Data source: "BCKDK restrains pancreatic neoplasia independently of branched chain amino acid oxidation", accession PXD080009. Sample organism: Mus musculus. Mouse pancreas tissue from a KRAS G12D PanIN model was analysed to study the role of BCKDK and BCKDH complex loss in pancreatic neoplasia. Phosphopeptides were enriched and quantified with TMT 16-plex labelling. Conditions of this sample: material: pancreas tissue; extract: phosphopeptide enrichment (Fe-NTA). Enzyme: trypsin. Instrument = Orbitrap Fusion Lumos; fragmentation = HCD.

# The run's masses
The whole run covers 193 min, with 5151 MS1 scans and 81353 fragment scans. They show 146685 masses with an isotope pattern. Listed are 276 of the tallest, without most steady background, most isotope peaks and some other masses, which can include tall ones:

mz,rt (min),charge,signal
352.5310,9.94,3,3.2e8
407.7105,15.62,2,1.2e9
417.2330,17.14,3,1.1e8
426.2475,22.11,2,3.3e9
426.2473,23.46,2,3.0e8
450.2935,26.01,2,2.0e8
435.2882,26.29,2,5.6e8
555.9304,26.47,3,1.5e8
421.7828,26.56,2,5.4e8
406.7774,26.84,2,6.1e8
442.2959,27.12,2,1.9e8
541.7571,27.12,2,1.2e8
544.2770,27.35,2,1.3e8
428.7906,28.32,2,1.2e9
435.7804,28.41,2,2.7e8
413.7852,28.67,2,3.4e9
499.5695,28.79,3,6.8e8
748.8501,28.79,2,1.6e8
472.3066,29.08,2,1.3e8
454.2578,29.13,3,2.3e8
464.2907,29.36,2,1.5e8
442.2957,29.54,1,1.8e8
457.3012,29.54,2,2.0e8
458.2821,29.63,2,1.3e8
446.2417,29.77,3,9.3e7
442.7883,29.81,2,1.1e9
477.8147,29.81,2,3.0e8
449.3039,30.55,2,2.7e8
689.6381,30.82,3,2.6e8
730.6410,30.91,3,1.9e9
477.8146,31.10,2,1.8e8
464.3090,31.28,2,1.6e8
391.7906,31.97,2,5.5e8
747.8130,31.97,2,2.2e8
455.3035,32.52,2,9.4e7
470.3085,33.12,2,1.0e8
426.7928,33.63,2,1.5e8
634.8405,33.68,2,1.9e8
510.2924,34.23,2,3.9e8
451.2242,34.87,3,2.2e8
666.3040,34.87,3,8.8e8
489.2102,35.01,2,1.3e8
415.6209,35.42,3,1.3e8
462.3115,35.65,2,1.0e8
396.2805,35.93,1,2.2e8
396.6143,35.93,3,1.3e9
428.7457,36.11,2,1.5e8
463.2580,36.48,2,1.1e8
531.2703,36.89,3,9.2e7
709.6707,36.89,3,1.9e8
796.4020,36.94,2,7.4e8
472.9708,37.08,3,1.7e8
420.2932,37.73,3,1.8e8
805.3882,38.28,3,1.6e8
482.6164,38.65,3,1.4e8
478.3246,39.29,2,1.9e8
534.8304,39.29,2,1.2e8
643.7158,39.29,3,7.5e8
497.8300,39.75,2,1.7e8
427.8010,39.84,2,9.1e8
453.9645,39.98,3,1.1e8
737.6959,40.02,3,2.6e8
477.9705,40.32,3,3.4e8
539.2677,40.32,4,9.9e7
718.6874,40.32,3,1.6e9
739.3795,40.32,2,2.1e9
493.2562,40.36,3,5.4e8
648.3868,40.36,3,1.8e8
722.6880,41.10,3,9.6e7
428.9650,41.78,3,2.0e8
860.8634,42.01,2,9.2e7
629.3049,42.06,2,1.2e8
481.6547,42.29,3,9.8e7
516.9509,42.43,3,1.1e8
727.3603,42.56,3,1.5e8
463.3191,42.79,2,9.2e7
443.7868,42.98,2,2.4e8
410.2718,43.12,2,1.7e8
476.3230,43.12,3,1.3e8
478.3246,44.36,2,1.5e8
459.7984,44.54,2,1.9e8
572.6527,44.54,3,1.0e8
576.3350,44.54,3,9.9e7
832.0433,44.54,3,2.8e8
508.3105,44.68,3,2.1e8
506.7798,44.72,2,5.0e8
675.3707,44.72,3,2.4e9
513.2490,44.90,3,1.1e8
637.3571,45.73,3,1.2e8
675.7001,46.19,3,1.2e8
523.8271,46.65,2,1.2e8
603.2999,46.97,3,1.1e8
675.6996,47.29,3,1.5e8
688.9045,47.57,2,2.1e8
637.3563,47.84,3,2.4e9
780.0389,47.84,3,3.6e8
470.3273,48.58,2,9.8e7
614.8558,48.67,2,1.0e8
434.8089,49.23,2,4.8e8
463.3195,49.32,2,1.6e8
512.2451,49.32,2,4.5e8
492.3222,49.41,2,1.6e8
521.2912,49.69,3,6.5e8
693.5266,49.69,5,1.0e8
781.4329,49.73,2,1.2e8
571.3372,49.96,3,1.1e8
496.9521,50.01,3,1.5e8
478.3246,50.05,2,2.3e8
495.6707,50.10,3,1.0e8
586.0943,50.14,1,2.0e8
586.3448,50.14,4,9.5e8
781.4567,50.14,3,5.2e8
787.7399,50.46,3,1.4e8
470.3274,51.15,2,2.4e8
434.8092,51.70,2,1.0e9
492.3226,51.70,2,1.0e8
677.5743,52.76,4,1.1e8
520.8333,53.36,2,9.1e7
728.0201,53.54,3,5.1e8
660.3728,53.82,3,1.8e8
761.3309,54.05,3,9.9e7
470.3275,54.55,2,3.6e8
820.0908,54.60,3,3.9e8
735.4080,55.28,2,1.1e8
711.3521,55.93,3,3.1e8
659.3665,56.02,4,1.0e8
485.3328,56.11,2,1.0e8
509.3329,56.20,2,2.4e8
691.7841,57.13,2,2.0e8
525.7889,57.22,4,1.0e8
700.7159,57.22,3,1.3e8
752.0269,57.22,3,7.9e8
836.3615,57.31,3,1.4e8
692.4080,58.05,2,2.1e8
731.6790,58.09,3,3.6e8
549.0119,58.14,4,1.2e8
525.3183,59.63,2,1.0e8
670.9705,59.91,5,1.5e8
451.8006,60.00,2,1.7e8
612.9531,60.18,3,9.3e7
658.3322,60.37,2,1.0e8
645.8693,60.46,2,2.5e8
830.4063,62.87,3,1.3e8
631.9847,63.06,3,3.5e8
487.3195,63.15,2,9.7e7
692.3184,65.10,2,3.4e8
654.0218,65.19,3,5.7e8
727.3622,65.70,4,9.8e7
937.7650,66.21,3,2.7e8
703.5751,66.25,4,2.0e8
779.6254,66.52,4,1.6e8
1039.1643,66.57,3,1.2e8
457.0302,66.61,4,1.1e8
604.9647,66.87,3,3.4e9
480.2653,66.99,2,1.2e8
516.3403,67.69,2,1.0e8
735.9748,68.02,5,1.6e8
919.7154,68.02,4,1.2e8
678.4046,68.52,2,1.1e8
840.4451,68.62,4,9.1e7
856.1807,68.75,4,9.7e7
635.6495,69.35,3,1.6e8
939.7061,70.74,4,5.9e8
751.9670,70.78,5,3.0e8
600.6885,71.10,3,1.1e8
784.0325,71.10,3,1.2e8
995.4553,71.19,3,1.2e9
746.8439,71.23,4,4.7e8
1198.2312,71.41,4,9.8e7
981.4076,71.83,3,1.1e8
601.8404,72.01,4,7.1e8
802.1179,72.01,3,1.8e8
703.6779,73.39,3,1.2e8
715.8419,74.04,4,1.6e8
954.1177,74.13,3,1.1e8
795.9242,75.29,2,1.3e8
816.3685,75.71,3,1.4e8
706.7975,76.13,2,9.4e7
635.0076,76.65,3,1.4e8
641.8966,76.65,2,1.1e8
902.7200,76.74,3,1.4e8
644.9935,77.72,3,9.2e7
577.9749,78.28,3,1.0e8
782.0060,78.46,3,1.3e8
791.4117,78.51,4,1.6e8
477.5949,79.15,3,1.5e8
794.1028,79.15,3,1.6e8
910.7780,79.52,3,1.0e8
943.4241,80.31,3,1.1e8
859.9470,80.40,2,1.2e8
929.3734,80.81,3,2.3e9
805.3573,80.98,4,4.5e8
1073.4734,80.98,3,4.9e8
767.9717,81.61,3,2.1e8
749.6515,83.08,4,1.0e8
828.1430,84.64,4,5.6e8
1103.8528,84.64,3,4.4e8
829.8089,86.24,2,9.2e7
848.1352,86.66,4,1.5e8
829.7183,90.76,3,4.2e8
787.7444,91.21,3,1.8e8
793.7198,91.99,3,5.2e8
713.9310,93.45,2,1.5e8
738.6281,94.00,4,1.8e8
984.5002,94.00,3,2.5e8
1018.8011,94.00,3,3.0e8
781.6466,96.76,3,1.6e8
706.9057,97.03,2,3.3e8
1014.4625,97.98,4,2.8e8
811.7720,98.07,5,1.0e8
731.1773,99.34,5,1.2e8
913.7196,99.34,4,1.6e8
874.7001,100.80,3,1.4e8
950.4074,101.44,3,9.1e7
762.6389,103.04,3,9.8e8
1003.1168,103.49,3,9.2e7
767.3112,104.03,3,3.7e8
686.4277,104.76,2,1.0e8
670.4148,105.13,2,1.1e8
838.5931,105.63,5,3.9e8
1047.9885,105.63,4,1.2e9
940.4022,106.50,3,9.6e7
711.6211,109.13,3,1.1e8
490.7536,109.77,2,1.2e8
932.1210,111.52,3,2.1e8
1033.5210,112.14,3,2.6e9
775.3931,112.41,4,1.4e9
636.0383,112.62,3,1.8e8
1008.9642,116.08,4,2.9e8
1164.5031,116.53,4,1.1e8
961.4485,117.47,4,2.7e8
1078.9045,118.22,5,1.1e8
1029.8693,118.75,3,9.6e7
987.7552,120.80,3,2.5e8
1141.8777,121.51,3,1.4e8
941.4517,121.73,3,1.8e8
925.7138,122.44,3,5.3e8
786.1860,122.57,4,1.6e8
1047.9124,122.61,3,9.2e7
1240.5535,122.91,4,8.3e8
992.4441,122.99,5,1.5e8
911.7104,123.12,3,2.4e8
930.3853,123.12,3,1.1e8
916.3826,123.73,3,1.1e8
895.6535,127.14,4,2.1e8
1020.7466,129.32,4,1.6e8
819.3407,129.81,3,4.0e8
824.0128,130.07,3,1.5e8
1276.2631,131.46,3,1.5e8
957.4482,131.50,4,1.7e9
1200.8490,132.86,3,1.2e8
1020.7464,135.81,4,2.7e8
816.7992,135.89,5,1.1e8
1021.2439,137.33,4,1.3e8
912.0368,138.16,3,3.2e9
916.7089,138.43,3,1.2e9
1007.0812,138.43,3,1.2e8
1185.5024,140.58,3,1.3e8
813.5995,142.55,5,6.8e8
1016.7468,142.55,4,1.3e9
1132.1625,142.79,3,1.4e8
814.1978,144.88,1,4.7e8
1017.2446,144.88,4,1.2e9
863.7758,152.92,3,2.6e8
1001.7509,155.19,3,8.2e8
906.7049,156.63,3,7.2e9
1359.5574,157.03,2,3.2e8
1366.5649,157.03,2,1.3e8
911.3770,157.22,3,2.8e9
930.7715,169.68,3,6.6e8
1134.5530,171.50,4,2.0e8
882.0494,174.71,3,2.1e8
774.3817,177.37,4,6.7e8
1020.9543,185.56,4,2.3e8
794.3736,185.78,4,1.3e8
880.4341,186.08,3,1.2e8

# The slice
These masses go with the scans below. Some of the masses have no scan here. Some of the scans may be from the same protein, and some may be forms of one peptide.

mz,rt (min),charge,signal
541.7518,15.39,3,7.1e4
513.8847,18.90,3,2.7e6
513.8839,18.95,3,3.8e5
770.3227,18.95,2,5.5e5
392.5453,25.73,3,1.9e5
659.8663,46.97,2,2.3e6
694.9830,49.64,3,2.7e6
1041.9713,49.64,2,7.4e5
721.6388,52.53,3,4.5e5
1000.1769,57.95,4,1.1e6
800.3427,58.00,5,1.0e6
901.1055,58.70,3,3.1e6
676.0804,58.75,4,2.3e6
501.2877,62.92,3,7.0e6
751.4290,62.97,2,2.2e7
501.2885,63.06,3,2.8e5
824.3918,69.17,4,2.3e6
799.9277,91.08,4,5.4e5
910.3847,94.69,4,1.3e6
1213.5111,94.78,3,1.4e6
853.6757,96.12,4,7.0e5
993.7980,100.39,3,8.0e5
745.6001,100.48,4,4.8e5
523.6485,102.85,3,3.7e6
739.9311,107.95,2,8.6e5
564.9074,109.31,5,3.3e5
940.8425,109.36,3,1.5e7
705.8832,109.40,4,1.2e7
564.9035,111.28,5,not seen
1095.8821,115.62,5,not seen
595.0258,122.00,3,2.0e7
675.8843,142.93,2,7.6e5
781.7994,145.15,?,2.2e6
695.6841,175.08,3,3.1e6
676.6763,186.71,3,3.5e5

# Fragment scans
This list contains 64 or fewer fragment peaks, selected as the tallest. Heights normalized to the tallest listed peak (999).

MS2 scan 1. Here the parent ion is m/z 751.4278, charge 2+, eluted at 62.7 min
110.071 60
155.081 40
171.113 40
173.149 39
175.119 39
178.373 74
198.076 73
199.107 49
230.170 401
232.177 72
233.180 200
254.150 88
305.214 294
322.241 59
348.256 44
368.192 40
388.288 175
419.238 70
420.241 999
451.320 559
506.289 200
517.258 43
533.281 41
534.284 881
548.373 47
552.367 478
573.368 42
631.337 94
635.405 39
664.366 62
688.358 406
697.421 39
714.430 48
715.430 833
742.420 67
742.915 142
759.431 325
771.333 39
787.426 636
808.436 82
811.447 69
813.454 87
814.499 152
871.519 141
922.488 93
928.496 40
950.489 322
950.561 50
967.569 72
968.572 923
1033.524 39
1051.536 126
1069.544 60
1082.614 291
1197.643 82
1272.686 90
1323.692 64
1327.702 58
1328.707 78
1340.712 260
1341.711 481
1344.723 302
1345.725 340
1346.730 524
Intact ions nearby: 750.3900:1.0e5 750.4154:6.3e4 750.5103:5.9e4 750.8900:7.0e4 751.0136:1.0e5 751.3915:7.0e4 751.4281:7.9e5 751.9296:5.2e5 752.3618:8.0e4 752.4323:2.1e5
Plausible peptides:
1. (+304.21)-DNPGVYTK(+304.21) - confident, 99%
Protein: Trypsin-4 (Try4, Q9R0T7) (or a close relative)
Fragment ions: [(451.320, "y1"), (552.367, "y2"), (715.430, "y3"), (814.499, "y4"), (871.519, "y5"), (968.572, "y6"), (1082.614, "y7"), (420.241, "b1"), (534.284, "b2"), (631.337, "b3"), (688.358, "b4"), (787.426, "b5"), (950.489, "b6"), (1051.536, "b7"), (697.421, "y3-H2O"), (950.561, "y6-H2O"), (517.258, "b2-NH3"), (1033.524, "b7-H2O"), (506.289, "a2"), (759.431, "a5"), (742.420, "parent-H2O++"), (742.915, "parent-NH3++"), (155.081, "internal-PG"), (254.150, "internal-PGV"), (368.192, "internal-NPGV"), (305.214, "tag ion")]

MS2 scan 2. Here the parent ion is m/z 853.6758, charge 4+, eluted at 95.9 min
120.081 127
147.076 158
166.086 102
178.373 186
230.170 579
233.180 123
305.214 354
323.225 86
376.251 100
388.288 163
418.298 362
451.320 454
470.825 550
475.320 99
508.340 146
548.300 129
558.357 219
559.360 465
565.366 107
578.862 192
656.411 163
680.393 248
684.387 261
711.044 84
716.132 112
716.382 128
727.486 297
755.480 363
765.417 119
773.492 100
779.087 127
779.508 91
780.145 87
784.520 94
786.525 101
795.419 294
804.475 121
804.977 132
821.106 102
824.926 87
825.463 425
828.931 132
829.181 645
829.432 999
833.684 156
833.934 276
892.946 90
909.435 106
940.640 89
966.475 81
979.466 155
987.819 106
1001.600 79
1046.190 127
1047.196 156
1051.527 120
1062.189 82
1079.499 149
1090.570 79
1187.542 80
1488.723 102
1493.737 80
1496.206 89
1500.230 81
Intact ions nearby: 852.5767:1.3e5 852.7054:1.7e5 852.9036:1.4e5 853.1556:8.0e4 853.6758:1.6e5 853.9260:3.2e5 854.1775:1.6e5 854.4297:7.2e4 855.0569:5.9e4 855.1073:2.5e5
Plausible peptides:
1. (+304.21)-LFDDS(+79.97)DEK(+304.21)EDEEDTDGK(+304.21)K(+304.21) - confident, 98%
Protein: 17S U2 SnRNP complex component HTATSF1 (Htatsf1, Q8BGC0)
Fragment ions: [(451.320, "y1"), (940.640, "y3"), (470.825, "y3++"), (578.862, "y5++"), (765.417, "y8++"), (779.087, "y12+++"), (418.298, "b1"), (565.366, "b2"), (680.393, "b3"), (795.419, "b4"), (979.466, "b6-H3PO4"), (892.946, "b10-H3PO4++"), (1079.499, "b13-H3PO4++"), (1187.542, "b15-H3PO4++"), (829.181, "parent-H3PO4++++"), (120.081, "Imm-F"), (305.214, "tag ion"), (829.432, "parent-H3PO4++++ iso1")]

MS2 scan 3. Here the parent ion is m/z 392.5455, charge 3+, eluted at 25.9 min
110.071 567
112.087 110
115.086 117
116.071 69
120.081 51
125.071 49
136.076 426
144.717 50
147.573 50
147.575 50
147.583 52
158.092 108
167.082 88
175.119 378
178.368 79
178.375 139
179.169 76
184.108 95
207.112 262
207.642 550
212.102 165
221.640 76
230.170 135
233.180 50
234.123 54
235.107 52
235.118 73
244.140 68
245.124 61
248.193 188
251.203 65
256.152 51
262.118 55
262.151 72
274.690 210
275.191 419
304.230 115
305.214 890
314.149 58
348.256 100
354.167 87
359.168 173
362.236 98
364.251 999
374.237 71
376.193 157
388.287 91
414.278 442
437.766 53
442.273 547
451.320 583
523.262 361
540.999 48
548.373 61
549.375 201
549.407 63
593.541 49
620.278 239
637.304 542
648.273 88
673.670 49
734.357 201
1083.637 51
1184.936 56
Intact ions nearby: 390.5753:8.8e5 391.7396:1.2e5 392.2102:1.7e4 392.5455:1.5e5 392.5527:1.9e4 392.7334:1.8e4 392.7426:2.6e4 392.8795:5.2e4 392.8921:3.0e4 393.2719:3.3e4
Plausible peptides:
1. (+304.21)-HPNFNSR - confident, 99%
Protein: Trypsin-4 (Try4, Q9R0T7) (or a close relative)
Fragment ions: [(175.119, "y1"), (262.151, "y2"), (376.193, "y3"), (523.262, "y4"), (637.304, "y5"), (734.357, "y6"), (442.273, "b1"), (221.640, "b1++"), (158.092, "y1-NH3"), (244.140, "y2-H2O"), (245.124, "y2-NH3"), (359.168, "y3-NH3"), (620.278, "y5-NH3"), (414.278, "a1"), (110.071, "Imm-H"), (112.087, "Imm-R-NH3"), (120.081, "Imm-F"), (305.214, "tag ion")]

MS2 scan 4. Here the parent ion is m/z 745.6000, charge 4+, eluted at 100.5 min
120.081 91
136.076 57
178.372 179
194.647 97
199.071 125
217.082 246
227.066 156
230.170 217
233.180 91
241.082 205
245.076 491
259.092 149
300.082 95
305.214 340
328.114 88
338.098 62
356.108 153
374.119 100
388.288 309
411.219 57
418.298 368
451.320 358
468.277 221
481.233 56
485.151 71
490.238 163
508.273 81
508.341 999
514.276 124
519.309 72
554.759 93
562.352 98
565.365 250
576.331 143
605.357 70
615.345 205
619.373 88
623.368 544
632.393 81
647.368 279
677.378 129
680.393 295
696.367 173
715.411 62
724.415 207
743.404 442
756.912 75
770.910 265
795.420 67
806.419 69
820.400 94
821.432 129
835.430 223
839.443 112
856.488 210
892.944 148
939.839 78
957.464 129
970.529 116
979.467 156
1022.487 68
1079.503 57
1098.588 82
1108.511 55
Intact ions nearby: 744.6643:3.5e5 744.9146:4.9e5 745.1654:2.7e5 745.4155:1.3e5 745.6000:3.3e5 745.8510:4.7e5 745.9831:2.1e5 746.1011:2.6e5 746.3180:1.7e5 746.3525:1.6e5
Relative to scan 2, this peptide measures about 432.30 Da lighter. Recurring here: scan 2's b1, b2, b3, b4 and y1. Shifted by that mass: that scan's y3 to 508.341 (y2 here).
Plausible peptides:
1. (+304.21)-LFDDS(+79.97)DEK(+304.21)EDEEDTDGK(+304.21) - confident, 99%
Protein: 17S U2 SnRNP complex component HTATSF1 (Htatsf1, Q8BGC0)
Fragment ions: [(451.320, "y1"), (508.341, "y2"), (623.368, "y3"), (724.415, "y4"), (839.443, "y5"), (418.298, "b1"), (565.365, "b2"), (680.393, "b3"), (795.420, "b4"), (605.357, "y3-H2O"), (821.432, "y5-H2O"), (411.219, "y5-H2O++"), (979.467, "b6-H3PO4"), (1108.511, "b7-H3PO4"), (770.910, "b8-H3PO4++"), (835.430, "b9-H3PO4++"), (892.944, "b10-H3PO4++"), (957.464, "b11-H3PO4++"), (199.071, "internal-DT-H2O"), (217.082, "internal-DT"), (227.066, "internal-DE-H2O"), (241.082, "internal-EE-H2O"), (245.076, "internal-DE"), (259.092, "internal-EE"), (356.108, "internal-EDE-H2O"), (374.119, "internal-EDE"), (562.352, "internal-EK(+304.21)"), (677.378, "internal-DEK(+304.21)"), (806.419, "internal-DEK(+304.21)E"), (120.081, "Imm-F"), (305.214, "tag ion")]

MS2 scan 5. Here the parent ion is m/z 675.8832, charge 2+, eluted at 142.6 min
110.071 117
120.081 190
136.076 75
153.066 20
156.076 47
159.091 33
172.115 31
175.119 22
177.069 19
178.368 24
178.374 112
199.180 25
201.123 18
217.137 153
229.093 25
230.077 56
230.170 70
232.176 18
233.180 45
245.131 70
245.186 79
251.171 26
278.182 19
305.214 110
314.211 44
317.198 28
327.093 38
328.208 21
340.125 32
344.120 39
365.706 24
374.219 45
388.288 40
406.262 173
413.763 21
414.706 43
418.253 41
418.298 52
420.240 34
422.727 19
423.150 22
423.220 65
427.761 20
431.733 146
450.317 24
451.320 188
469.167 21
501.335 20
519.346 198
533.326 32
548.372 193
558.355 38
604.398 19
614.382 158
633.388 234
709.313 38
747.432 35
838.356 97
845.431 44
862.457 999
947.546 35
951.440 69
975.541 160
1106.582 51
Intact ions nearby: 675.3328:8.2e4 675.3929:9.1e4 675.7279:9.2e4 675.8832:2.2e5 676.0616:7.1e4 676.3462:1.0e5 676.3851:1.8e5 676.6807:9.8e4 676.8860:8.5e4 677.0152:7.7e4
Plausible peptides:
1. (+304.21)-TLNNDIMLI - likely, 75%
2. (+304.21)-TLNNDIMLL - unlikely, 20%
Leucine and isoleucine cannot be told apart here.
Protein: Trypsin-4 (Try4, Q9R0T7) (or a close relative)
Fragment ions under the best match: [(245.186, "y2"), (406.262, "b1"), (519.346, "b2"), (633.388, "b3"), (747.432, "b4"), (862.457, "b5"), (975.541, "b6"), (1106.582, "b7"), (501.335, "b2-H2O"), (845.431, "b5-NH3"), (947.546, "a6"), (344.120, "internal-NND"), (305.214, "tag ion")]

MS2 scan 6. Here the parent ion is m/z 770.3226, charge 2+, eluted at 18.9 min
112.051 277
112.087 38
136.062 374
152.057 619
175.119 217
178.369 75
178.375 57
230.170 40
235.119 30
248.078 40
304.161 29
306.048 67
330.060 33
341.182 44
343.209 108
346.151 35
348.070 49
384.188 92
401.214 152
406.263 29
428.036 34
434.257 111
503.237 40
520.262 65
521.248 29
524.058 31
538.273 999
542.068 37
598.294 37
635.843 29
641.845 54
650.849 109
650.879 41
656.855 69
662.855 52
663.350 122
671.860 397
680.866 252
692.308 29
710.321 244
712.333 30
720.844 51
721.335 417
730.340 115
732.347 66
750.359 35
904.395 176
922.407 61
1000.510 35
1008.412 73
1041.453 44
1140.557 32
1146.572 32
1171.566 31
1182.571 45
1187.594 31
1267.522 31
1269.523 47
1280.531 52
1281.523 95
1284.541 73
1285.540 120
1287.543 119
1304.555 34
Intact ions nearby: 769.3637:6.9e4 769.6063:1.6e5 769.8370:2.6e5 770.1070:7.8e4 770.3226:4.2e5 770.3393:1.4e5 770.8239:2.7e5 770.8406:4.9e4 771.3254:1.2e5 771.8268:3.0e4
Plausible peptides:
1. (+304.21)-EGGS(+79.97)DGDHPER - confident, 99%
Protein: 17S U2 SnRNP complex component HTATSF1 (Htatsf1, Q8BGC0)
Fragment ions: [(175.119, "y1"), (304.161, "y2"), (401.214, "y3"), (538.273, "y4"), (710.321, "y6"), (434.257, "b1"), (384.188, "y3-NH3"), (520.262, "y4-H2O"), (521.248, "y4-NH3"), (692.308, "y6-H2O"), (1008.412, "y10-H3PO4"), (732.347, "b5-H3PO4"), (904.395, "b7-H3PO4"), (1041.453, "b8-H3PO4"), (406.263, "a1"), (721.335, "parent-H3PO4++"), (112.087, "Imm-R-NH3")]

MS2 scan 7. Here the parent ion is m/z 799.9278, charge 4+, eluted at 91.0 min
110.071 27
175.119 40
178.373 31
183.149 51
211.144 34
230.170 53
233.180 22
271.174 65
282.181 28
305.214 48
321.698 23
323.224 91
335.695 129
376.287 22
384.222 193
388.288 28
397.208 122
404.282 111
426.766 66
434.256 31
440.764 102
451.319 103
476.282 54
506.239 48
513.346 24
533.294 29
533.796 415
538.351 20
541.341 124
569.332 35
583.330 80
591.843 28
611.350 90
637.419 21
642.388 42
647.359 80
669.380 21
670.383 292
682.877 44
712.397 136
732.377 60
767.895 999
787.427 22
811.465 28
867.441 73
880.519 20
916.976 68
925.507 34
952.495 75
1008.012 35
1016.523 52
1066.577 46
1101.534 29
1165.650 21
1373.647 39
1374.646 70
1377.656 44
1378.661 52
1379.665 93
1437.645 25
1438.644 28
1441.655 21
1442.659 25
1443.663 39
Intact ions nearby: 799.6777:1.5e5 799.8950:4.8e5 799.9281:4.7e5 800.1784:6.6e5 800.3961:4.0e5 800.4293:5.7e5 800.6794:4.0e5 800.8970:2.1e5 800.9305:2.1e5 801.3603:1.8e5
Plausible peptides:
1. (+304.21)-T(+79.97)PMK(+304.21)S(+79.97)SK(+304.21)ADLQGSASPSK(+304.21) - unlikely, 30%
2. (+304.21)-T(+79.97)PMK(+304.21)SS(+79.97)K(+304.21)ADLQGSASPSK(+304.21) - unlikely, 25%
3. (+304.21)-TPMK(+304.21)S(+79.97)S(+79.97)K(+304.21)ADLQGSASPSK(+304.21) - unlikely, 20%
4. (+304.21)-TPMK(+304.21)SSK(+304.21)ADLQGS(+79.97)AS(+79.97)PSK(+304.21) - unlikely, 5%
5. none of these - unlikely, 20%
The site of the modification is ambiguous.
Protein: Phosphofurin acidic cluster sorting protein 1 (Pacs1, Q8K212), if the peptide is right
Fragment ions under the best match: [(451.319, "y1"), (538.351, "y2"), (880.519, "y6"), (440.764, "y6++"), (533.294, "y8++"), (647.359, "y10++"), (682.877, "y11++"), (916.976, "b7++"), (952.495, "b8++"), (1066.577, "b10++"), (305.214, "tag ion")]

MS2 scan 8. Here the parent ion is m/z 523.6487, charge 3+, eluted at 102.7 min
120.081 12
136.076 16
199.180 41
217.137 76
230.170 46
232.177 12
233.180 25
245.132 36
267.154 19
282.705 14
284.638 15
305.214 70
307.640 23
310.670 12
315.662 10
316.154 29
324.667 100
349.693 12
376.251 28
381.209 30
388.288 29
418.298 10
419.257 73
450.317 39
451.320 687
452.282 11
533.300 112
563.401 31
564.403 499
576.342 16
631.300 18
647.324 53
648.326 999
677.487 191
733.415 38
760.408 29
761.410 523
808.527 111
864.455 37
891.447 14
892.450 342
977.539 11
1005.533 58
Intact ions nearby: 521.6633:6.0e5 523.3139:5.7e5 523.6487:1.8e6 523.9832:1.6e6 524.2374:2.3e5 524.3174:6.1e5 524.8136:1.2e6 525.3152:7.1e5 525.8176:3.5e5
Plausible peptides:
1. (+304.21)-NNDIMLIK(+304.21) - likely, 75%
2. (+304.21)-NNDIMLLK(+304.21) - unlikely, 20%
Leucine and isoleucine cannot be told apart here.
Protein: Trypsin-4 (Try4, Q9R0T7) (or a close relative)
Fragment ions under the best match: [(451.320, "y1"), (564.403, "y2"), (282.705, "y2++"), (677.487, "y3"), (808.527, "y4"), (419.257, "b1"), (533.300, "b2"), (648.326, "b3"), (761.410, "b4"), (892.450, "b5"), (1005.533, "b6"), (631.300, "b3-NH3"), (733.415, "a4"), (864.455, "a5"), (977.539, "a6"), (217.137, "internal-IM-CO"), (245.132, "internal-IM"), (305.214, "tag ion")]

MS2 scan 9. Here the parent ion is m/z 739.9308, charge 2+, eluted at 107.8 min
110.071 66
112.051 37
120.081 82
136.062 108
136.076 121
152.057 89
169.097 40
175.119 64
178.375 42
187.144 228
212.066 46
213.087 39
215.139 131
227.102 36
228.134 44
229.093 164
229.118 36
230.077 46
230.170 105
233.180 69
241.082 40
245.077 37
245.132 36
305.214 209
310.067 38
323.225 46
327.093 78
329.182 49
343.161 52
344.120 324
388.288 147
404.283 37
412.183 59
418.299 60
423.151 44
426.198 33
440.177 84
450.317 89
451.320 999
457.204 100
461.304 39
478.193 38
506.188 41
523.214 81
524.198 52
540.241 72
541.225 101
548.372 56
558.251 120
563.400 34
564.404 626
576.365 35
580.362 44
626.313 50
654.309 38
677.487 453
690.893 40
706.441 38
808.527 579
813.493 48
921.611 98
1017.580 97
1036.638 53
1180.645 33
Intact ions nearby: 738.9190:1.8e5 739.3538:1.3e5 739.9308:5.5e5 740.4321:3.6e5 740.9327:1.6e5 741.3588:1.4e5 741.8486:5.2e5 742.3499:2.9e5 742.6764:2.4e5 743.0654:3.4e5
Plausible peptides:
1. TLNNDIMLIK(+304.21) - likely, 75%
2. TLNNDIMLLK(+304.21) - unlikely, 20%
Leucine and isoleucine cannot be told apart here.
Protein: Trypsin-4 (Try4, Q9R0T7) (or a close relative)
Fragment ions under the best match: [(451.320, "y1"), (564.404, "y2"), (677.487, "y3"), (808.527, "y4"), (921.611, "y5"), (1036.638, "y6"), (215.139, "b2"), (329.182, "b3"), (558.251, "b5"), (426.198, "b4-NH3"), (540.241, "b5-H2O"), (541.225, "b5-NH3"), (654.309, "b6-NH3"), (187.144, "a2"), (228.134, "internal-LN"), (229.093, "internal-NN"), (229.118, "internal-DI"), (230.077, "internal-ND"), (245.132, "internal-IM"), (343.161, "internal-NDI"), (344.120, "internal-NND"), (457.204, "internal-LNND"), (305.214, "tag ion")]

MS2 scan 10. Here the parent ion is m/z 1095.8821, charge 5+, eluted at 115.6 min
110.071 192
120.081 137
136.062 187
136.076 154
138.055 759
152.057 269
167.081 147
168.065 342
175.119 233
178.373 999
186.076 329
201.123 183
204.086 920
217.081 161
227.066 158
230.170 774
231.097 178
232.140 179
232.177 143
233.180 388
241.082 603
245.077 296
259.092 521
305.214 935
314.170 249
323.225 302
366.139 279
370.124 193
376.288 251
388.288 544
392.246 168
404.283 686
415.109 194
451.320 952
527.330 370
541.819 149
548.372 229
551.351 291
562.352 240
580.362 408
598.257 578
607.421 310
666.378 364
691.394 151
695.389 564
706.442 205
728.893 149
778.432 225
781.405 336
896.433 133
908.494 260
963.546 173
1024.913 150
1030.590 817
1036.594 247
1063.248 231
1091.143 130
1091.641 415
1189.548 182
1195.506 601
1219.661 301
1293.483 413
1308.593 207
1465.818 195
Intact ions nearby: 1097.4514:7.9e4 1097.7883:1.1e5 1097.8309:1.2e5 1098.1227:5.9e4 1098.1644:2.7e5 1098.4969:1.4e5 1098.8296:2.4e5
Plausible peptides:
1. (+304.21)-VFDDDS(+79.97)DDIEEEEEADEK(+304.21)EC(+57.02)EDADDK(+304.21)EEDNDIDEK(+304.21) - probable, 90%
Protein: 17S U2 SnRNP complex component HTATSF1 (Htatsf1, Q8BGC0)
Fragment ions: [(451.320, "y1"), (580.362, "y2"), (695.389, "y3"), (404.283, "b1"), (551.351, "b2"), (666.378, "b3"), (781.405, "b4"), (896.433, "b5"), (1293.483, "b8"), (562.352, "y2-H2O"), (1195.506, "b8-H3PO4"), (1308.593, "b9-H3PO4"), (376.288, "a1"), (691.394, "internal-EK(+304.21)E"), (120.081, "Imm-F"), (305.214, "tag ion")]

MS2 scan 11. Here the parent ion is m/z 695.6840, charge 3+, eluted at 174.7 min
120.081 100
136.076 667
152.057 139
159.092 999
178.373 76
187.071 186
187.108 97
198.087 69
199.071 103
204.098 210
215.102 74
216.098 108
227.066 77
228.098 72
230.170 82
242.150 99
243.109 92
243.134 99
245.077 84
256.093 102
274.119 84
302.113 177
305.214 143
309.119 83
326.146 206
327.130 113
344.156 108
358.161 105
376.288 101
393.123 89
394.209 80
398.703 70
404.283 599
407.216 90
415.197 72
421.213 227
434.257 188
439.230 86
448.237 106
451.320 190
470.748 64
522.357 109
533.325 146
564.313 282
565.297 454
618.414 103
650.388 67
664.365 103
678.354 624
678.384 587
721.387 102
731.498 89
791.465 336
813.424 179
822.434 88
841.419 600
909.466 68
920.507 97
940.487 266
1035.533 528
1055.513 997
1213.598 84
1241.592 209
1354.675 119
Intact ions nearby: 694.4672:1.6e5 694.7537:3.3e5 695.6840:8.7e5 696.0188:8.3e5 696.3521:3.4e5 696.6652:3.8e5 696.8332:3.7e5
Plausible peptides:
1. (+304.21)-VC(+57.02)NYVDWIQNTIAAN - confident, 99%
Protein: Trypsin-4 (Try4, Q9R0T7)
Fragment ions: [(204.098, "y2"), (404.283, "b1"), (564.313, "b2"), (678.354, "b3"), (841.419, "b4"), (940.487, "b5"), (1055.513, "b6"), (1241.592, "b7"), (1354.675, "b8"), (187.071, "y2-NH3"), (376.288, "a1"), (813.424, "a4"), (1213.598, "a7"), (187.108, "internal-VD-CO"), (198.087, "internal-NT-H2O"), (215.102, "internal-VD"), (216.098, "internal-NT"), (242.150, "internal-IQ"), (243.109, "internal-QN"), (274.119, "internal-DW-CO"), (302.113, "internal-DW"), (326.146, "internal-QNT-H2O"), (344.156, "internal-QNT"), (415.197, "internal-DWI"), (136.076, "Imm-Y"), (159.092, "Imm-W"), (305.214, "tag ion")]

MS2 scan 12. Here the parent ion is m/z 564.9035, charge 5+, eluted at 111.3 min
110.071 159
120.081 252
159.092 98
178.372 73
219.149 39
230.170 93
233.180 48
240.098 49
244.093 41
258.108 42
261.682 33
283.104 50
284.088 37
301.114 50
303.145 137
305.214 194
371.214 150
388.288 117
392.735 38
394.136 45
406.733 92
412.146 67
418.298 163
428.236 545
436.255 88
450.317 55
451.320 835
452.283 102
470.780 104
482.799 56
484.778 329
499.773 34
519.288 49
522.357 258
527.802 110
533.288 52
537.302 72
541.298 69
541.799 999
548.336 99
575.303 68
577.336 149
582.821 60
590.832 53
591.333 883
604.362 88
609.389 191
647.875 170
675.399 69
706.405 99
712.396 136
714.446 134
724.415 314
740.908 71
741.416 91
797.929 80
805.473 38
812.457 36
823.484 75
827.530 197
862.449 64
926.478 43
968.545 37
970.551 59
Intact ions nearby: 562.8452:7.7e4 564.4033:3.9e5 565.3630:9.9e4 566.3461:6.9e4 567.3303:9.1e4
Plausible peptides:
1. (+304.21)-LGEHNINVLEGNEQFVNSAK(+304.21) - probable, 90%
Protein: Trypsin-4 (Try4, Q9R0T7) (or a close relative)
Fragment ions: [(451.320, "y1"), (522.357, "y2"), (261.682, "y2++"), (609.389, "y3"), (418.298, "b1"), (604.362, "b3"), (741.416, "b4"), (371.214, "b4++"), (428.236, "b5++"), (968.545, "b6"), (484.778, "b6++"), (541.799, "b7++"), (591.333, "b8++"), (647.875, "b9++"), (712.396, "b10++"), (740.908, "b11++"), (797.929, "b12++"), (862.449, "b13++"), (926.478, "b14++"), (706.405, "y4-NH3"), (805.473, "y5-NH3"), (533.288, "b7-NH3++"), (582.821, "b8-NH3++"), (240.098, "internal-EQ-H2O"), (244.093, "internal-NE"), (258.108, "internal-EQ"), (283.104, "internal-EGN-H2O"), (301.114, "internal-EGN"), (110.071, "Imm-H"), (120.081, "Imm-F"), (305.214, "tag ion")]

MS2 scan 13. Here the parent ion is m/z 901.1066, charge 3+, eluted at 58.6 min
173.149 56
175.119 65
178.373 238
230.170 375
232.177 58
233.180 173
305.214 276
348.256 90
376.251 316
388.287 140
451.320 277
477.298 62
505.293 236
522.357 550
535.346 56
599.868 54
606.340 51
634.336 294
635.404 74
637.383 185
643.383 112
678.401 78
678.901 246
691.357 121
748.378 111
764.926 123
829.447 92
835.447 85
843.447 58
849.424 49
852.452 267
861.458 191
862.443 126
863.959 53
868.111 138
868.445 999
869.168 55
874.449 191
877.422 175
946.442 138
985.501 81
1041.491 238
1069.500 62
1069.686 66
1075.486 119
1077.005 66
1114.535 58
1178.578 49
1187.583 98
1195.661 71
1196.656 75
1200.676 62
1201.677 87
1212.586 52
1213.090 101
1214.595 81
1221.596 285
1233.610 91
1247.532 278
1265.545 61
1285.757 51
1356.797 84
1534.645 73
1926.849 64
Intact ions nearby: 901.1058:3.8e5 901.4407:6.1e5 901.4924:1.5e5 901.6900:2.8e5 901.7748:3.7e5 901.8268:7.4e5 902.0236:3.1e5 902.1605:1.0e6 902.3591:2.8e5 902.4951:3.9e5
Plausible peptides:
1. (+304.21)-AEEGGES(+79.97)EGDASEK(+304.21)DAK(+304.21) - confident, 99%
Protein: 17S U2 SnRNP complex component HTATSF1 (Htatsf1, Q8BGC0)
Fragment ions: [(451.320, "y1"), (522.357, "y2"), (637.383, "y3"), (1069.686, "y4"), (535.346, "y4++"), (599.868, "y5++"), (1285.757, "y6"), (643.383, "y6++"), (1356.797, "y7"), (678.901, "y7++"), (764.926, "y9++"), (829.447, "y10++"), (376.251, "b1"), (505.293, "b2"), (634.336, "b3"), (691.357, "b4"), (748.378, "b5"), (877.422, "b6"), (863.959, "y11-H3PO4++"), (985.501, "y14-H3PO4++"), (1114.535, "y16-H3PO4++"), (946.442, "b7-H3PO4"), (1075.486, "b8-H3PO4"), (1247.532, "b10-H3PO4"), (1534.645, "b13-H3PO4"), (1041.491, "b15-H3PO4++"), (1077.005, "b16-H3PO4++"), (348.256, "a1"), (477.298, "a2"), (606.340, "a3"), (849.424, "a6"), (868.445, "parent-H3PO4+++"), (305.214, "tag ion")]

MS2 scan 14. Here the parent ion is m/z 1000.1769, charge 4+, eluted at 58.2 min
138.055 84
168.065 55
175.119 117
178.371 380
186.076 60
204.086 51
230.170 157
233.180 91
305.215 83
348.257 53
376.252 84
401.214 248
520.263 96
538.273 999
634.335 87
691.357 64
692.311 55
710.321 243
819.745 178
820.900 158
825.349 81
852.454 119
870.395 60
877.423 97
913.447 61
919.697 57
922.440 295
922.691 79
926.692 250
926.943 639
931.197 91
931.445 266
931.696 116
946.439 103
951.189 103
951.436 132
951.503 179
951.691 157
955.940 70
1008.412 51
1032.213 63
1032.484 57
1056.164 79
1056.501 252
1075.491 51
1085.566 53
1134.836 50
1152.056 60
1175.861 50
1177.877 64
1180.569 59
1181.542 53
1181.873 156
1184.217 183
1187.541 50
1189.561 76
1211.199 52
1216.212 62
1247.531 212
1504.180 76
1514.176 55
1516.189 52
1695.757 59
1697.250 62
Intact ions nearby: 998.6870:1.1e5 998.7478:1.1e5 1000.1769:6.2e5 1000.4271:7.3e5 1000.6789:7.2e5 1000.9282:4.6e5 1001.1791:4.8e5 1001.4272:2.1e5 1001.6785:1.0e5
Against scan 13, this peptide measures about 1296.38 Da heavier. The peaks in common include that scan's b1, b3, b4 and b6.
Plausible peptides:
1. (+304.21)-AEEGGES(+79.97)EGDAS(+79.97)EK(+304.21)DAK(+304.21)EGGS(+79.97)DGDHPER - confident, 98%
Protein: 17S U2 SnRNP complex component HTATSF1 (Htatsf1, Q8BGC0)
Fragment ions: [(175.119, "y1"), (401.214, "y3"), (538.273, "y4"), (710.321, "y6"), (825.349, "y7"), (376.252, "b1"), (634.335, "b3"), (691.357, "b4"), (877.423, "b6"), (520.263, "y4-H2O"), (692.311, "y6-H2O"), (1008.412, "y10-H3PO4"), (820.900, "y13-H3PO4++"), (946.439, "b7-H3PO4"), (1075.491, "b8-H3PO4"), (1247.531, "b10-H3PO4"), (348.257, "a1"), (305.215, "tag ion")]

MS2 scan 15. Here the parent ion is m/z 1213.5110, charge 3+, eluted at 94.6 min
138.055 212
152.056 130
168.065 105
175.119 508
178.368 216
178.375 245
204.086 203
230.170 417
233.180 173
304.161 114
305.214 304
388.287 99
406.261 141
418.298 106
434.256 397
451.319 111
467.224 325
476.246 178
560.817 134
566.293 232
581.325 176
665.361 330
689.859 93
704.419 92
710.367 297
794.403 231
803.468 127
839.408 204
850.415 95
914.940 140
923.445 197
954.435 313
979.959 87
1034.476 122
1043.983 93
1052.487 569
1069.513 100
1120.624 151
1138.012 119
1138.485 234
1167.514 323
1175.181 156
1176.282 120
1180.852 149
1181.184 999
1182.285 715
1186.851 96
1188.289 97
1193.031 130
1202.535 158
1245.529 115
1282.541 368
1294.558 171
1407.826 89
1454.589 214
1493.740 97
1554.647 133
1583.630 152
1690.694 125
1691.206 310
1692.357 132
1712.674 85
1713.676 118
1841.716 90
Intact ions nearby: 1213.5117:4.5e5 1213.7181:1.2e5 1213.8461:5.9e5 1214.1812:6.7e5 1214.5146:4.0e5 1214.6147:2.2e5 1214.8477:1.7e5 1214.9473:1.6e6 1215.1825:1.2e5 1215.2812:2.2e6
Plausible peptides:
1. (+304.21)-EFEEDS(+79.97)DEK(+304.21)EEEGDDDEEEVVYER - confident, 99%
Protein: 17S U2 SnRNP complex component HTATSF1 (Htatsf1, Q8BGC0)
Fragment ions: [(175.119, "y1"), (304.161, "y2"), (467.224, "y3"), (566.293, "y4"), (665.361, "y5"), (794.403, "y6"), (923.445, "y7"), (1052.487, "y8"), (1167.514, "y9"), (1282.541, "y10"), (1454.589, "y12"), (1583.630, "y13"), (1712.674, "y14"), (1841.716, "y15"), (434.256, "b1"), (581.325, "b2"), (710.367, "b3"), (839.408, "b4"), (954.435, "b5"), (1034.476, "y8-H2O"), (1193.031, "y17-H2O++"), (1138.485, "b7-H3PO4"), (850.415, "b9-H3PO4++"), (914.940, "b10-H3PO4++"), (1043.983, "b12-H3PO4++"), (406.261, "a1"), (1180.852, "parent-H3PO4+++"), (305.214, "tag ion"), (1713.676, "y14 iso1")]

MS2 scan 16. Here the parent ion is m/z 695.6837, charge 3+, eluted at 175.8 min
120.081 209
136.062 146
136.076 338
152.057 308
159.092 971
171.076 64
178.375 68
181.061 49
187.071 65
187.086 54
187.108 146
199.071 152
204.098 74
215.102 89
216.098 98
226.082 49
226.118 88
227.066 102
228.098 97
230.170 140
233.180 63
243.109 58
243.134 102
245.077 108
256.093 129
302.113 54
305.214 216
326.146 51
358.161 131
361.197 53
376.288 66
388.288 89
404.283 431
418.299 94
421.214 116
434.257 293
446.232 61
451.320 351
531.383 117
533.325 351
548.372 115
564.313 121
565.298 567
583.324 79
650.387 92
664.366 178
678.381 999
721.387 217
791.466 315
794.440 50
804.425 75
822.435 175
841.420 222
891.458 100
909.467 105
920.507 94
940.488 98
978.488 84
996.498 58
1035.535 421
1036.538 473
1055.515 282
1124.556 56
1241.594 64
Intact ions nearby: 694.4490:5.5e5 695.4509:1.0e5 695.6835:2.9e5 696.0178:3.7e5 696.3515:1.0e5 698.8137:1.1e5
The same precursor as scan 11. Shared peaks include scan 11's b1, b2, b4, b5, b6, b7 and y2.
Plausible peptides:
1. (+304.21)-VC(+57.02)NYVDWIQNTIAAN - confident, 99%
Protein: Trypsin-4 (Try4, Q9R0T7)
Fragment ions: [(204.098, "y2"), (404.283, "b1"), (564.313, "b2"), (841.420, "b4"), (940.488, "b5"), (1055.515, "b6"), (1241.594, "b7"), (187.071, "y2-NH3"), (376.288, "a1"), (136.076, "Imm-Y"), (159.092, "Imm-W"), (305.214, "tag ion")]

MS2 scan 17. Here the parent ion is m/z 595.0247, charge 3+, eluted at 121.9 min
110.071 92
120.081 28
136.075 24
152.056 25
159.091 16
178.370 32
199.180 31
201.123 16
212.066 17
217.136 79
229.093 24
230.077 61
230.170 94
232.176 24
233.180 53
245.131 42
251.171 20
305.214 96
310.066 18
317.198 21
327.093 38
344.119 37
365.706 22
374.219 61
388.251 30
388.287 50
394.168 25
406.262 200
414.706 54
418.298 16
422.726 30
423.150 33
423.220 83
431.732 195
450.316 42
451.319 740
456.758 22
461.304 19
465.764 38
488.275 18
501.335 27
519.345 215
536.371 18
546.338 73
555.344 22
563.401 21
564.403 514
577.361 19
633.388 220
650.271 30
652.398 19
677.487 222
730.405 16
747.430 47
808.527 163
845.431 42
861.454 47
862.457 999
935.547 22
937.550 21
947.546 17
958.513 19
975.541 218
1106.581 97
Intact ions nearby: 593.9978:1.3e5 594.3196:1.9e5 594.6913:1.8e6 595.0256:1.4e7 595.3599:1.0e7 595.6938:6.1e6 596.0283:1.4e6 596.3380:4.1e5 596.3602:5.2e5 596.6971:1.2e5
Plausible peptides:
1. (+304.21)-TLNNDIMLIK(+304.21) - likely, 70%
2. (+304.21)-TLNNDIMLLK(+304.21) - unlikely, 25%
Leucine and isoleucine cannot be told apart here.
Protein: Trypsin-4 (Try4, Q9R0T7) (or a close relative)
Fragment ions under the best match: [(451.319, "y1"), (564.403, "y2"), (677.487, "y3"), (808.527, "y4"), (406.262, "b1"), (519.345, "b2"), (633.388, "b3"), (747.430, "b4"), (862.457, "b5"), (975.541, "b6"), (1106.581, "b7"), (501.335, "b2-H2O"), (730.405, "b4-NH3"), (845.431, "b5-NH3"), (958.513, "b6-NH3"), (947.546, "a6"), (217.136, "internal-IM-CO"), (229.093, "internal-NN"), (230.077, "internal-ND"), (245.131, "internal-IM"), (344.119, "internal-NND"), (305.214, "tag ion")]

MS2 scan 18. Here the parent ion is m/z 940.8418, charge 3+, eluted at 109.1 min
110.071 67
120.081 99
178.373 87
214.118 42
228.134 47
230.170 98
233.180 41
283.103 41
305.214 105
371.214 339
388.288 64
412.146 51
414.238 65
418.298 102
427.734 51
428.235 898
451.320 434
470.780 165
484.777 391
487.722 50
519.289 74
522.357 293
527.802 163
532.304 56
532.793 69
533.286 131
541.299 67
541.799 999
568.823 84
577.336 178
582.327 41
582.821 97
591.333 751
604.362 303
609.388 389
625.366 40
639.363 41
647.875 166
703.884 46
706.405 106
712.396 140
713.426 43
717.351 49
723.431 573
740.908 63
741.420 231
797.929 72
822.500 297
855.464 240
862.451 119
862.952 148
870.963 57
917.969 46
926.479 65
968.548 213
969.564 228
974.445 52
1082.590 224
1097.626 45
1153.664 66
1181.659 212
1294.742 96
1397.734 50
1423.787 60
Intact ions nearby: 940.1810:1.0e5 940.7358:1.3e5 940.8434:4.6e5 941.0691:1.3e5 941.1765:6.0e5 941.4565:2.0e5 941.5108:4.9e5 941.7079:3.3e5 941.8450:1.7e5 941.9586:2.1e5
The same neutral mass as scan 12, at another charge, but 2 min earlier. Recurring here: scan 12's b10++, b11++, b12++, b13++, b14++, y1, y2 and y3.
Plausible peptides:
1. (+304.21)-LGEHNINVLEGNEQFVNSAK(+304.21) - confident, 99%
Protein: Trypsin-4 (Try4, Q9R0T7) (or a close relative)
Fragment ions: [(451.320, "y1"), (522.357, "y2"), (609.388, "y3"), (723.431, "y4"), (822.500, "y5"), (969.564, "y6"), (1097.626, "y7"), (1397.734, "y10"), (418.298, "b1"), (604.362, "b3"), (741.420, "b4"), (371.214, "b4++"), (855.464, "b5"), (428.235, "b5++"), (968.548, "b6"), (484.777, "b6++"), (1082.590, "b7"), (541.799, "b7++"), (1181.659, "b8"), (591.333, "b8++"), (1294.742, "b9"), (647.875, "b9++"), (1423.787, "b10"), (712.396, "b10++"), (740.908, "b11++"), (797.929, "b12++"), (862.451, "b13++"), (926.479, "b14++"), (706.405, "y4-NH3"), (532.793, "b7-H2O++"), (533.286, "b7-NH3++"), (582.327, "b8-H2O++"), (582.821, "b8-NH3++"), (639.363, "b9-NH3++"), (703.884, "b10-NH3++"), (917.969, "b14-NH3++"), (713.426, "a4"), (1153.664, "a8"), (214.118, "internal-NV"), (228.134, "internal-NI"), (110.071, "Imm-H"), (120.081, "Imm-F"), (305.214, "tag ion"), (862.952, "b13++ iso1")]

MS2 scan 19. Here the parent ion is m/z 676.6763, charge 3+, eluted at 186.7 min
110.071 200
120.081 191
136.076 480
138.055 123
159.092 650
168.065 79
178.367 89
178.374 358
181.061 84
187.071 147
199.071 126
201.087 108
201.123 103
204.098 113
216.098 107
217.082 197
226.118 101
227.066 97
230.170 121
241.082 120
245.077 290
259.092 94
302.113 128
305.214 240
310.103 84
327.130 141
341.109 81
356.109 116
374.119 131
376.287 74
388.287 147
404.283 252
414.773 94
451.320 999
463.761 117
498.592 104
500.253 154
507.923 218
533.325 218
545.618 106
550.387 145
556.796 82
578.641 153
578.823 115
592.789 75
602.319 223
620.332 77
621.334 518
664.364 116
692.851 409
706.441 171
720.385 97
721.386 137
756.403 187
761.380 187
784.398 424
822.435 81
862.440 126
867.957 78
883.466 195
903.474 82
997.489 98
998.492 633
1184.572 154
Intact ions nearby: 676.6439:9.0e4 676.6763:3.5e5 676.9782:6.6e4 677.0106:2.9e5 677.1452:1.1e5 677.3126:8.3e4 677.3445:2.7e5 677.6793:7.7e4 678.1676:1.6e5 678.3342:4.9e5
Relative to scan 16, this peptide measures about 57.02 Da lighter. Shared peaks include scan 16's b1 and y2. Moved by the same mass: scan 16's b4 to 784.398, b5 to 883.466, b6 to 998.492, b7 to 1184.572.
Plausible peptides:
1. (+304.21)-VCNYVDWIQNTIAAN - confident, 99%
Protein: Trypsin-4 (Try4, Q9R0T7)
Fragment ions: [(204.098, "y2"), (404.283, "b1"), (621.334, "b3"), (784.398, "b4"), (883.466, "b5"), (998.492, "b6"), (1184.572, "b7"), (187.071, "y2-NH3"), (376.287, "a1"), (756.403, "a4"), (136.076, "Imm-Y"), (159.092, "Imm-W"), (305.214, "tag ion")]

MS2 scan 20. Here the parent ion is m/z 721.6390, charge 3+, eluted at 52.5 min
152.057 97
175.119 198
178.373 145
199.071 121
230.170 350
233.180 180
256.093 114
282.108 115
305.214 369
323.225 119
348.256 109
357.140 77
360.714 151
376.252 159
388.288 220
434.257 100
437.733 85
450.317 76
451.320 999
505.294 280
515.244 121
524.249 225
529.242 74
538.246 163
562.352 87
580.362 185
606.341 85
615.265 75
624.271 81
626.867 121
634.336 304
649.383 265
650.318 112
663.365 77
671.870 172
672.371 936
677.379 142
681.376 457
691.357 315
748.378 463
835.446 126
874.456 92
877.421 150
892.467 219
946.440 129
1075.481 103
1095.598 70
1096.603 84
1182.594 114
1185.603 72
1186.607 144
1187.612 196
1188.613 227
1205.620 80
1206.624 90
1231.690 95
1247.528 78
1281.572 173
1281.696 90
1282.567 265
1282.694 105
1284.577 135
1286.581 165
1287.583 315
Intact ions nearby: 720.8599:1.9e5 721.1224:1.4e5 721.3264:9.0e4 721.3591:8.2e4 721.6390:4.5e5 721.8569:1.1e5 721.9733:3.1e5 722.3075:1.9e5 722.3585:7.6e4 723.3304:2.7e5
Against scan 13, the neutral mass is about 538.40 Da lighter. Shared peaks include scan 13's b1, b2, b3, b4, b5, b6 and y1.
Plausible peptides:
1. (+304.21)-AEEGGES(+79.97)EGDAS(+79.97)EK(+304.21) - confident, 99%
Protein: 17S U2 SnRNP complex component HTATSF1 (Htatsf1, Q8BGC0)
Fragment ions: [(451.320, "y1"), (580.362, "y2"), (376.252, "b1"), (505.294, "b2"), (634.336, "b3"), (691.357, "b4"), (748.378, "b5"), (877.421, "b6"), (562.352, "y2-H2O"), (649.383, "y3-H3PO4"), (360.714, "y4-H3PO4++"), (835.446, "y5-H3PO4"), (892.467, "y6-H3PO4"), (946.440, "b7-H3PO4"), (1075.481, "b8-H3PO4"), (1247.528, "b10-H3PO4"), (348.256, "a1"), (606.341, "a3"), (663.365, "a4"), (305.214, "tag ion")]

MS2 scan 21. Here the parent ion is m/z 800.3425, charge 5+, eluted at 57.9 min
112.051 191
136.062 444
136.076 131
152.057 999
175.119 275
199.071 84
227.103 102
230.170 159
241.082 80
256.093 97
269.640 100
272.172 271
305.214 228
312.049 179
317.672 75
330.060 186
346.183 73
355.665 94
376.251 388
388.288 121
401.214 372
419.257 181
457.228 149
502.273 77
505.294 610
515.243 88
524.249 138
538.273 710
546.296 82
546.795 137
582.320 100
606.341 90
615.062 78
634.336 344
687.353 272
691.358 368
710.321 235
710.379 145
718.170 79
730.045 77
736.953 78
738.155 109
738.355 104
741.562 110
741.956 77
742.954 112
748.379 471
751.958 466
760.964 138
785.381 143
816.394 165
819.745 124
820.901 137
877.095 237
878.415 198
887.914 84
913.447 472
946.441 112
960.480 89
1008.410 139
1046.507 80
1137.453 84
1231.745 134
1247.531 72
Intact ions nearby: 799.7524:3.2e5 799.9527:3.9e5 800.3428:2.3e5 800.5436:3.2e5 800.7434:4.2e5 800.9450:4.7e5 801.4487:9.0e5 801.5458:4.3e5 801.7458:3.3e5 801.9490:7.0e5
Same neutral mass as scan 14, at another charge and at about the same time. Shared peaks include that scan's b1, b3, b4, y1, y3, y4 and y6.
Plausible peptides:
1. (+304.21)-AEEGGES(+79.97)EGDAS(+79.97)EK(+304.21)DAK(+304.21)EGGS(+79.97)DGDHPER - probable, 95%
Protein: 17S U2 SnRNP complex component HTATSF1 (Htatsf1, Q8BGC0)
Fragment ions: [(175.119, "y1"), (401.214, "y3"), (538.273, "y4"), (269.640, "y4++"), (710.321, "y6"), (355.665, "y6++"), (376.251, "b1"), (505.294, "b2"), (634.336, "b3"), (691.358, "b4"), (748.379, "b5"), (1008.410, "y10-H3PO4"), (1137.453, "y11-H3PO4"), (785.381, "y12-H3PO4++"), (820.901, "y13-H3PO4++"), (878.415, "y14-H3PO4++"), (946.441, "b7-H3PO4"), (1247.531, "b10-H3PO4"), (606.341, "a3"), (305.214, "tag ion")]

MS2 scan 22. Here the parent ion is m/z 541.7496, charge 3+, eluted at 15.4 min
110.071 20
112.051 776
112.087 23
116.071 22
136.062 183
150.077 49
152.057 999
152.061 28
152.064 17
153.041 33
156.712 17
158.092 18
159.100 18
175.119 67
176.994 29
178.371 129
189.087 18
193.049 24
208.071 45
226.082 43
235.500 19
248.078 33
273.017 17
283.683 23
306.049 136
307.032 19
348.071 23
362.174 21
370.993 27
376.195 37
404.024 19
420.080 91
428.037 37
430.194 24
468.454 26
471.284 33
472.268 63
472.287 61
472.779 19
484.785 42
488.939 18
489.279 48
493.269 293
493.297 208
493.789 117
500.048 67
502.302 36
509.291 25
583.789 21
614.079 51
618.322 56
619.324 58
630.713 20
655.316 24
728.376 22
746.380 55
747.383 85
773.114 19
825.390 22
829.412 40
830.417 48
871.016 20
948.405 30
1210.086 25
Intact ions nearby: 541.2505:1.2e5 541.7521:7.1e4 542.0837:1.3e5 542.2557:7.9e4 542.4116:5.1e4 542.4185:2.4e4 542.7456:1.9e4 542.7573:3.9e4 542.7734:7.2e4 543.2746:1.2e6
Plausible peptides: none found

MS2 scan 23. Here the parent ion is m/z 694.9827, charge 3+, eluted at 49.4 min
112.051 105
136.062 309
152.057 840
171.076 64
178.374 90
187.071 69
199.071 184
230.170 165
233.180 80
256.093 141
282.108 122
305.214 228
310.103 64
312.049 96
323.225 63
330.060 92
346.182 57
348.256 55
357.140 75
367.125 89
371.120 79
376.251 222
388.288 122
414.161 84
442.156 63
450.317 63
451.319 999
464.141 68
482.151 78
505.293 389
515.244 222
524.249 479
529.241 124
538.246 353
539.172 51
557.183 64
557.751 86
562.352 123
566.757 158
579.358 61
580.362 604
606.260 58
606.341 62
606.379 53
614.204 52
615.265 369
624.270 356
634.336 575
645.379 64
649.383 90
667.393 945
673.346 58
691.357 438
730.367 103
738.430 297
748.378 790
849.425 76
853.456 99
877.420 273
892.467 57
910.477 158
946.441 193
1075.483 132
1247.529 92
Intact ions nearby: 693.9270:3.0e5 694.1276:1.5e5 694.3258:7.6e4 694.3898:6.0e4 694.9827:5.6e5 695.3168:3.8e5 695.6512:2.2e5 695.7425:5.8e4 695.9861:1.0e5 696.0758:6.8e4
Compared with scan 20, this peptide measures about 79.97 Da lighter. Recurring here: scan 20's b1, b2, b3, b4, b5, b6, y1 and y2.
Plausible peptides:
1. (+304.21)-AEEGGES(+79.97)EGDASEK(+304.21) - confident, 99%
Protein: 17S U2 SnRNP complex component HTATSF1 (Htatsf1, Q8BGC0)
Fragment ions: [(451.319, "y1"), (580.362, "y2"), (667.393, "y3"), (738.430, "y4"), (853.456, "y5"), (910.477, "y6"), (376.251, "b1"), (505.293, "b2"), (634.336, "b3"), (691.357, "b4"), (748.378, "b5"), (877.420, "b6"), (562.352, "y2-H2O"), (649.383, "y3-H2O"), (892.467, "y6-H2O"), (673.346, "b4-H2O"), (730.367, "b5-H2O"), (946.441, "b7-H3PO4"), (1075.483, "b8-H3PO4"), (1247.529, "b10-H3PO4"), (348.256, "a1"), (606.341, "a3"), (849.425, "a6"), (187.071, "internal-EG"), (305.214, "tag ion")]

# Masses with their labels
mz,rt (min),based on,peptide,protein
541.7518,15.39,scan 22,unlabelled,-
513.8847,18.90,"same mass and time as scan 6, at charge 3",(+304.21)-EGGS(+79.97)DGDHPER,Htatsf1
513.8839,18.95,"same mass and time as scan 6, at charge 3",(+304.21)-EGGS(+79.97)DGDHPER,Htatsf1
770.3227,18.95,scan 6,(+304.21)-EGGS(+79.97)DGDHPER,Htatsf1
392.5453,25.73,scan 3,(+304.21)-HPNFNSR,Try4 (or a close relative)
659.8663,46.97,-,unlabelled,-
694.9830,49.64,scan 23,(+304.21)-AEEGGES(+79.97)EGDASEK(+304.21),Htatsf1
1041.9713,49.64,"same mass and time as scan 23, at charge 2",(+304.21)-AEEGGES(+79.97)EGDASEK(+304.21),Htatsf1
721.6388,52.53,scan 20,(+304.21)-AEEGGES(+79.97)EGDAS(+79.97)EK(+304.21),Htatsf1
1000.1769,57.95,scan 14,(+304.21)-AEEGGES(+79.97)EGDAS(+79.97)EK(+304.21)DAK(+304.21)EGGS(+79.97)DGDHPER,Htatsf1
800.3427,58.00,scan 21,(+304.21)-AEEGGES(+79.97)EGDAS(+79.97)EK(+304.21)DAK(+304.21)EGGS(+79.97)DGDHPER,Htatsf1
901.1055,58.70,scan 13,(+304.21)-AEEGGES(+79.97)EGDASEK(+304.21)DAK(+304.21),Htatsf1
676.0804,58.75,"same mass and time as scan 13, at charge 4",(+304.21)-AEEGGES(+79.97)EGDASEK(+304.21)DAK(+304.21),Htatsf1
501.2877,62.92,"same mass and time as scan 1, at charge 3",(+304.21)-DNPGVYTK(+304.21),Try4 (or a close relative)
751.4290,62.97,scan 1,(+304.21)-DNPGVYTK(+304.21),Try4 (or a close relative)
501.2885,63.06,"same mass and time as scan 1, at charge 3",(+304.21)-DNPGVYTK(+304.21),Try4 (or a close relative)
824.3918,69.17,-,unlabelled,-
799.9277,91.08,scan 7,(+304.21)-T(+79.97)PMK(+304.21)S(+79.97)SK(+304.21)ADLQGSASPSK(+304.21) (only a guess),"Pacs1, if the peptide is right"
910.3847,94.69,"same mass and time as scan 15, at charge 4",(+304.21)-EFEEDS(+79.97)DEK(+304.21)EEEGDDDEEEVVYER,Htatsf1
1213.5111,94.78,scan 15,(+304.21)-EFEEDS(+79.97)DEK(+304.21)EEEGDDDEEEVVYER,Htatsf1
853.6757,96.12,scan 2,(+304.21)-LFDDS(+79.97)DEK(+304.21)EDEEDTDGK(+304.21)K(+304.21),Htatsf1
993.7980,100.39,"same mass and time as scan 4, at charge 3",(+304.21)-LFDDS(+79.97)DEK(+304.21)EDEEDTDGK(+304.21),Htatsf1
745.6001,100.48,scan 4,(+304.21)-LFDDS(+79.97)DEK(+304.21)EDEEDTDGK(+304.21),Htatsf1
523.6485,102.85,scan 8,(+304.21)-NNDIMLIK(+304.21) (I or L uncertain),Try4 (or a close relative)
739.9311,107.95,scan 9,TLNNDIMLIK(+304.21) (I or L uncertain),Try4 (or a close relative)
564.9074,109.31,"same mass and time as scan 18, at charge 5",(+304.21)-LGEHNINVLEGNEQFVNSAK(+304.21),Try4 (or a close relative)
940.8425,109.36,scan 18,(+304.21)-LGEHNINVLEGNEQFVNSAK(+304.21),Try4 (or a close relative)
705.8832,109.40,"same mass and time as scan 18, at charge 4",(+304.21)-LGEHNINVLEGNEQFVNSAK(+304.21),Try4 (or a close relative)
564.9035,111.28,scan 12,(+304.21)-LGEHNINVLEGNEQFVNSAK(+304.21),Try4 (or a close relative)
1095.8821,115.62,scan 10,(+304.21)-VFDDDS(+79.97)DDIEEEEEADEK(+304.21)EC(+57.02)EDADDK(+304.21)EEDNDIDEK(+304.21),Htatsf1
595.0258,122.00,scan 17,(+304.21)-TLNNDIMLIK(+304.21) (I or L uncertain),Try4 (or a close relative)
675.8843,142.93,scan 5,(+304.21)-TLNNDIMLI (I or L uncertain),Try4 (or a close relative)
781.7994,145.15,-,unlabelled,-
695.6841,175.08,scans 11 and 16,(+304.21)-VC(+57.02)NYVDWIQNTIAAN,Try4
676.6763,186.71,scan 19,(+304.21)-VCNYVDWIQNTIAAN,Try4

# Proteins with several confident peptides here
- Scans 1, 3, 5, 8, 9, 11, 12, 16, 17, 18 and 19: 7 peptides of Trypsin-4 (Try4, Q9R0T7). These scans cover residues 73-92, 96-112 and 224-246 of its 246 residues. 6 of the peptides could also come from a close relative.
- Scans 2, 4, 6, 10, 13, 14, 15, 20, 21 and 23: 8 peptides of 17S U2 SnRNP complex component HTATSF1 (Htatsf1, Q8BGC0). These scans cover residues 435-462 and 616-692 of its 757 residues.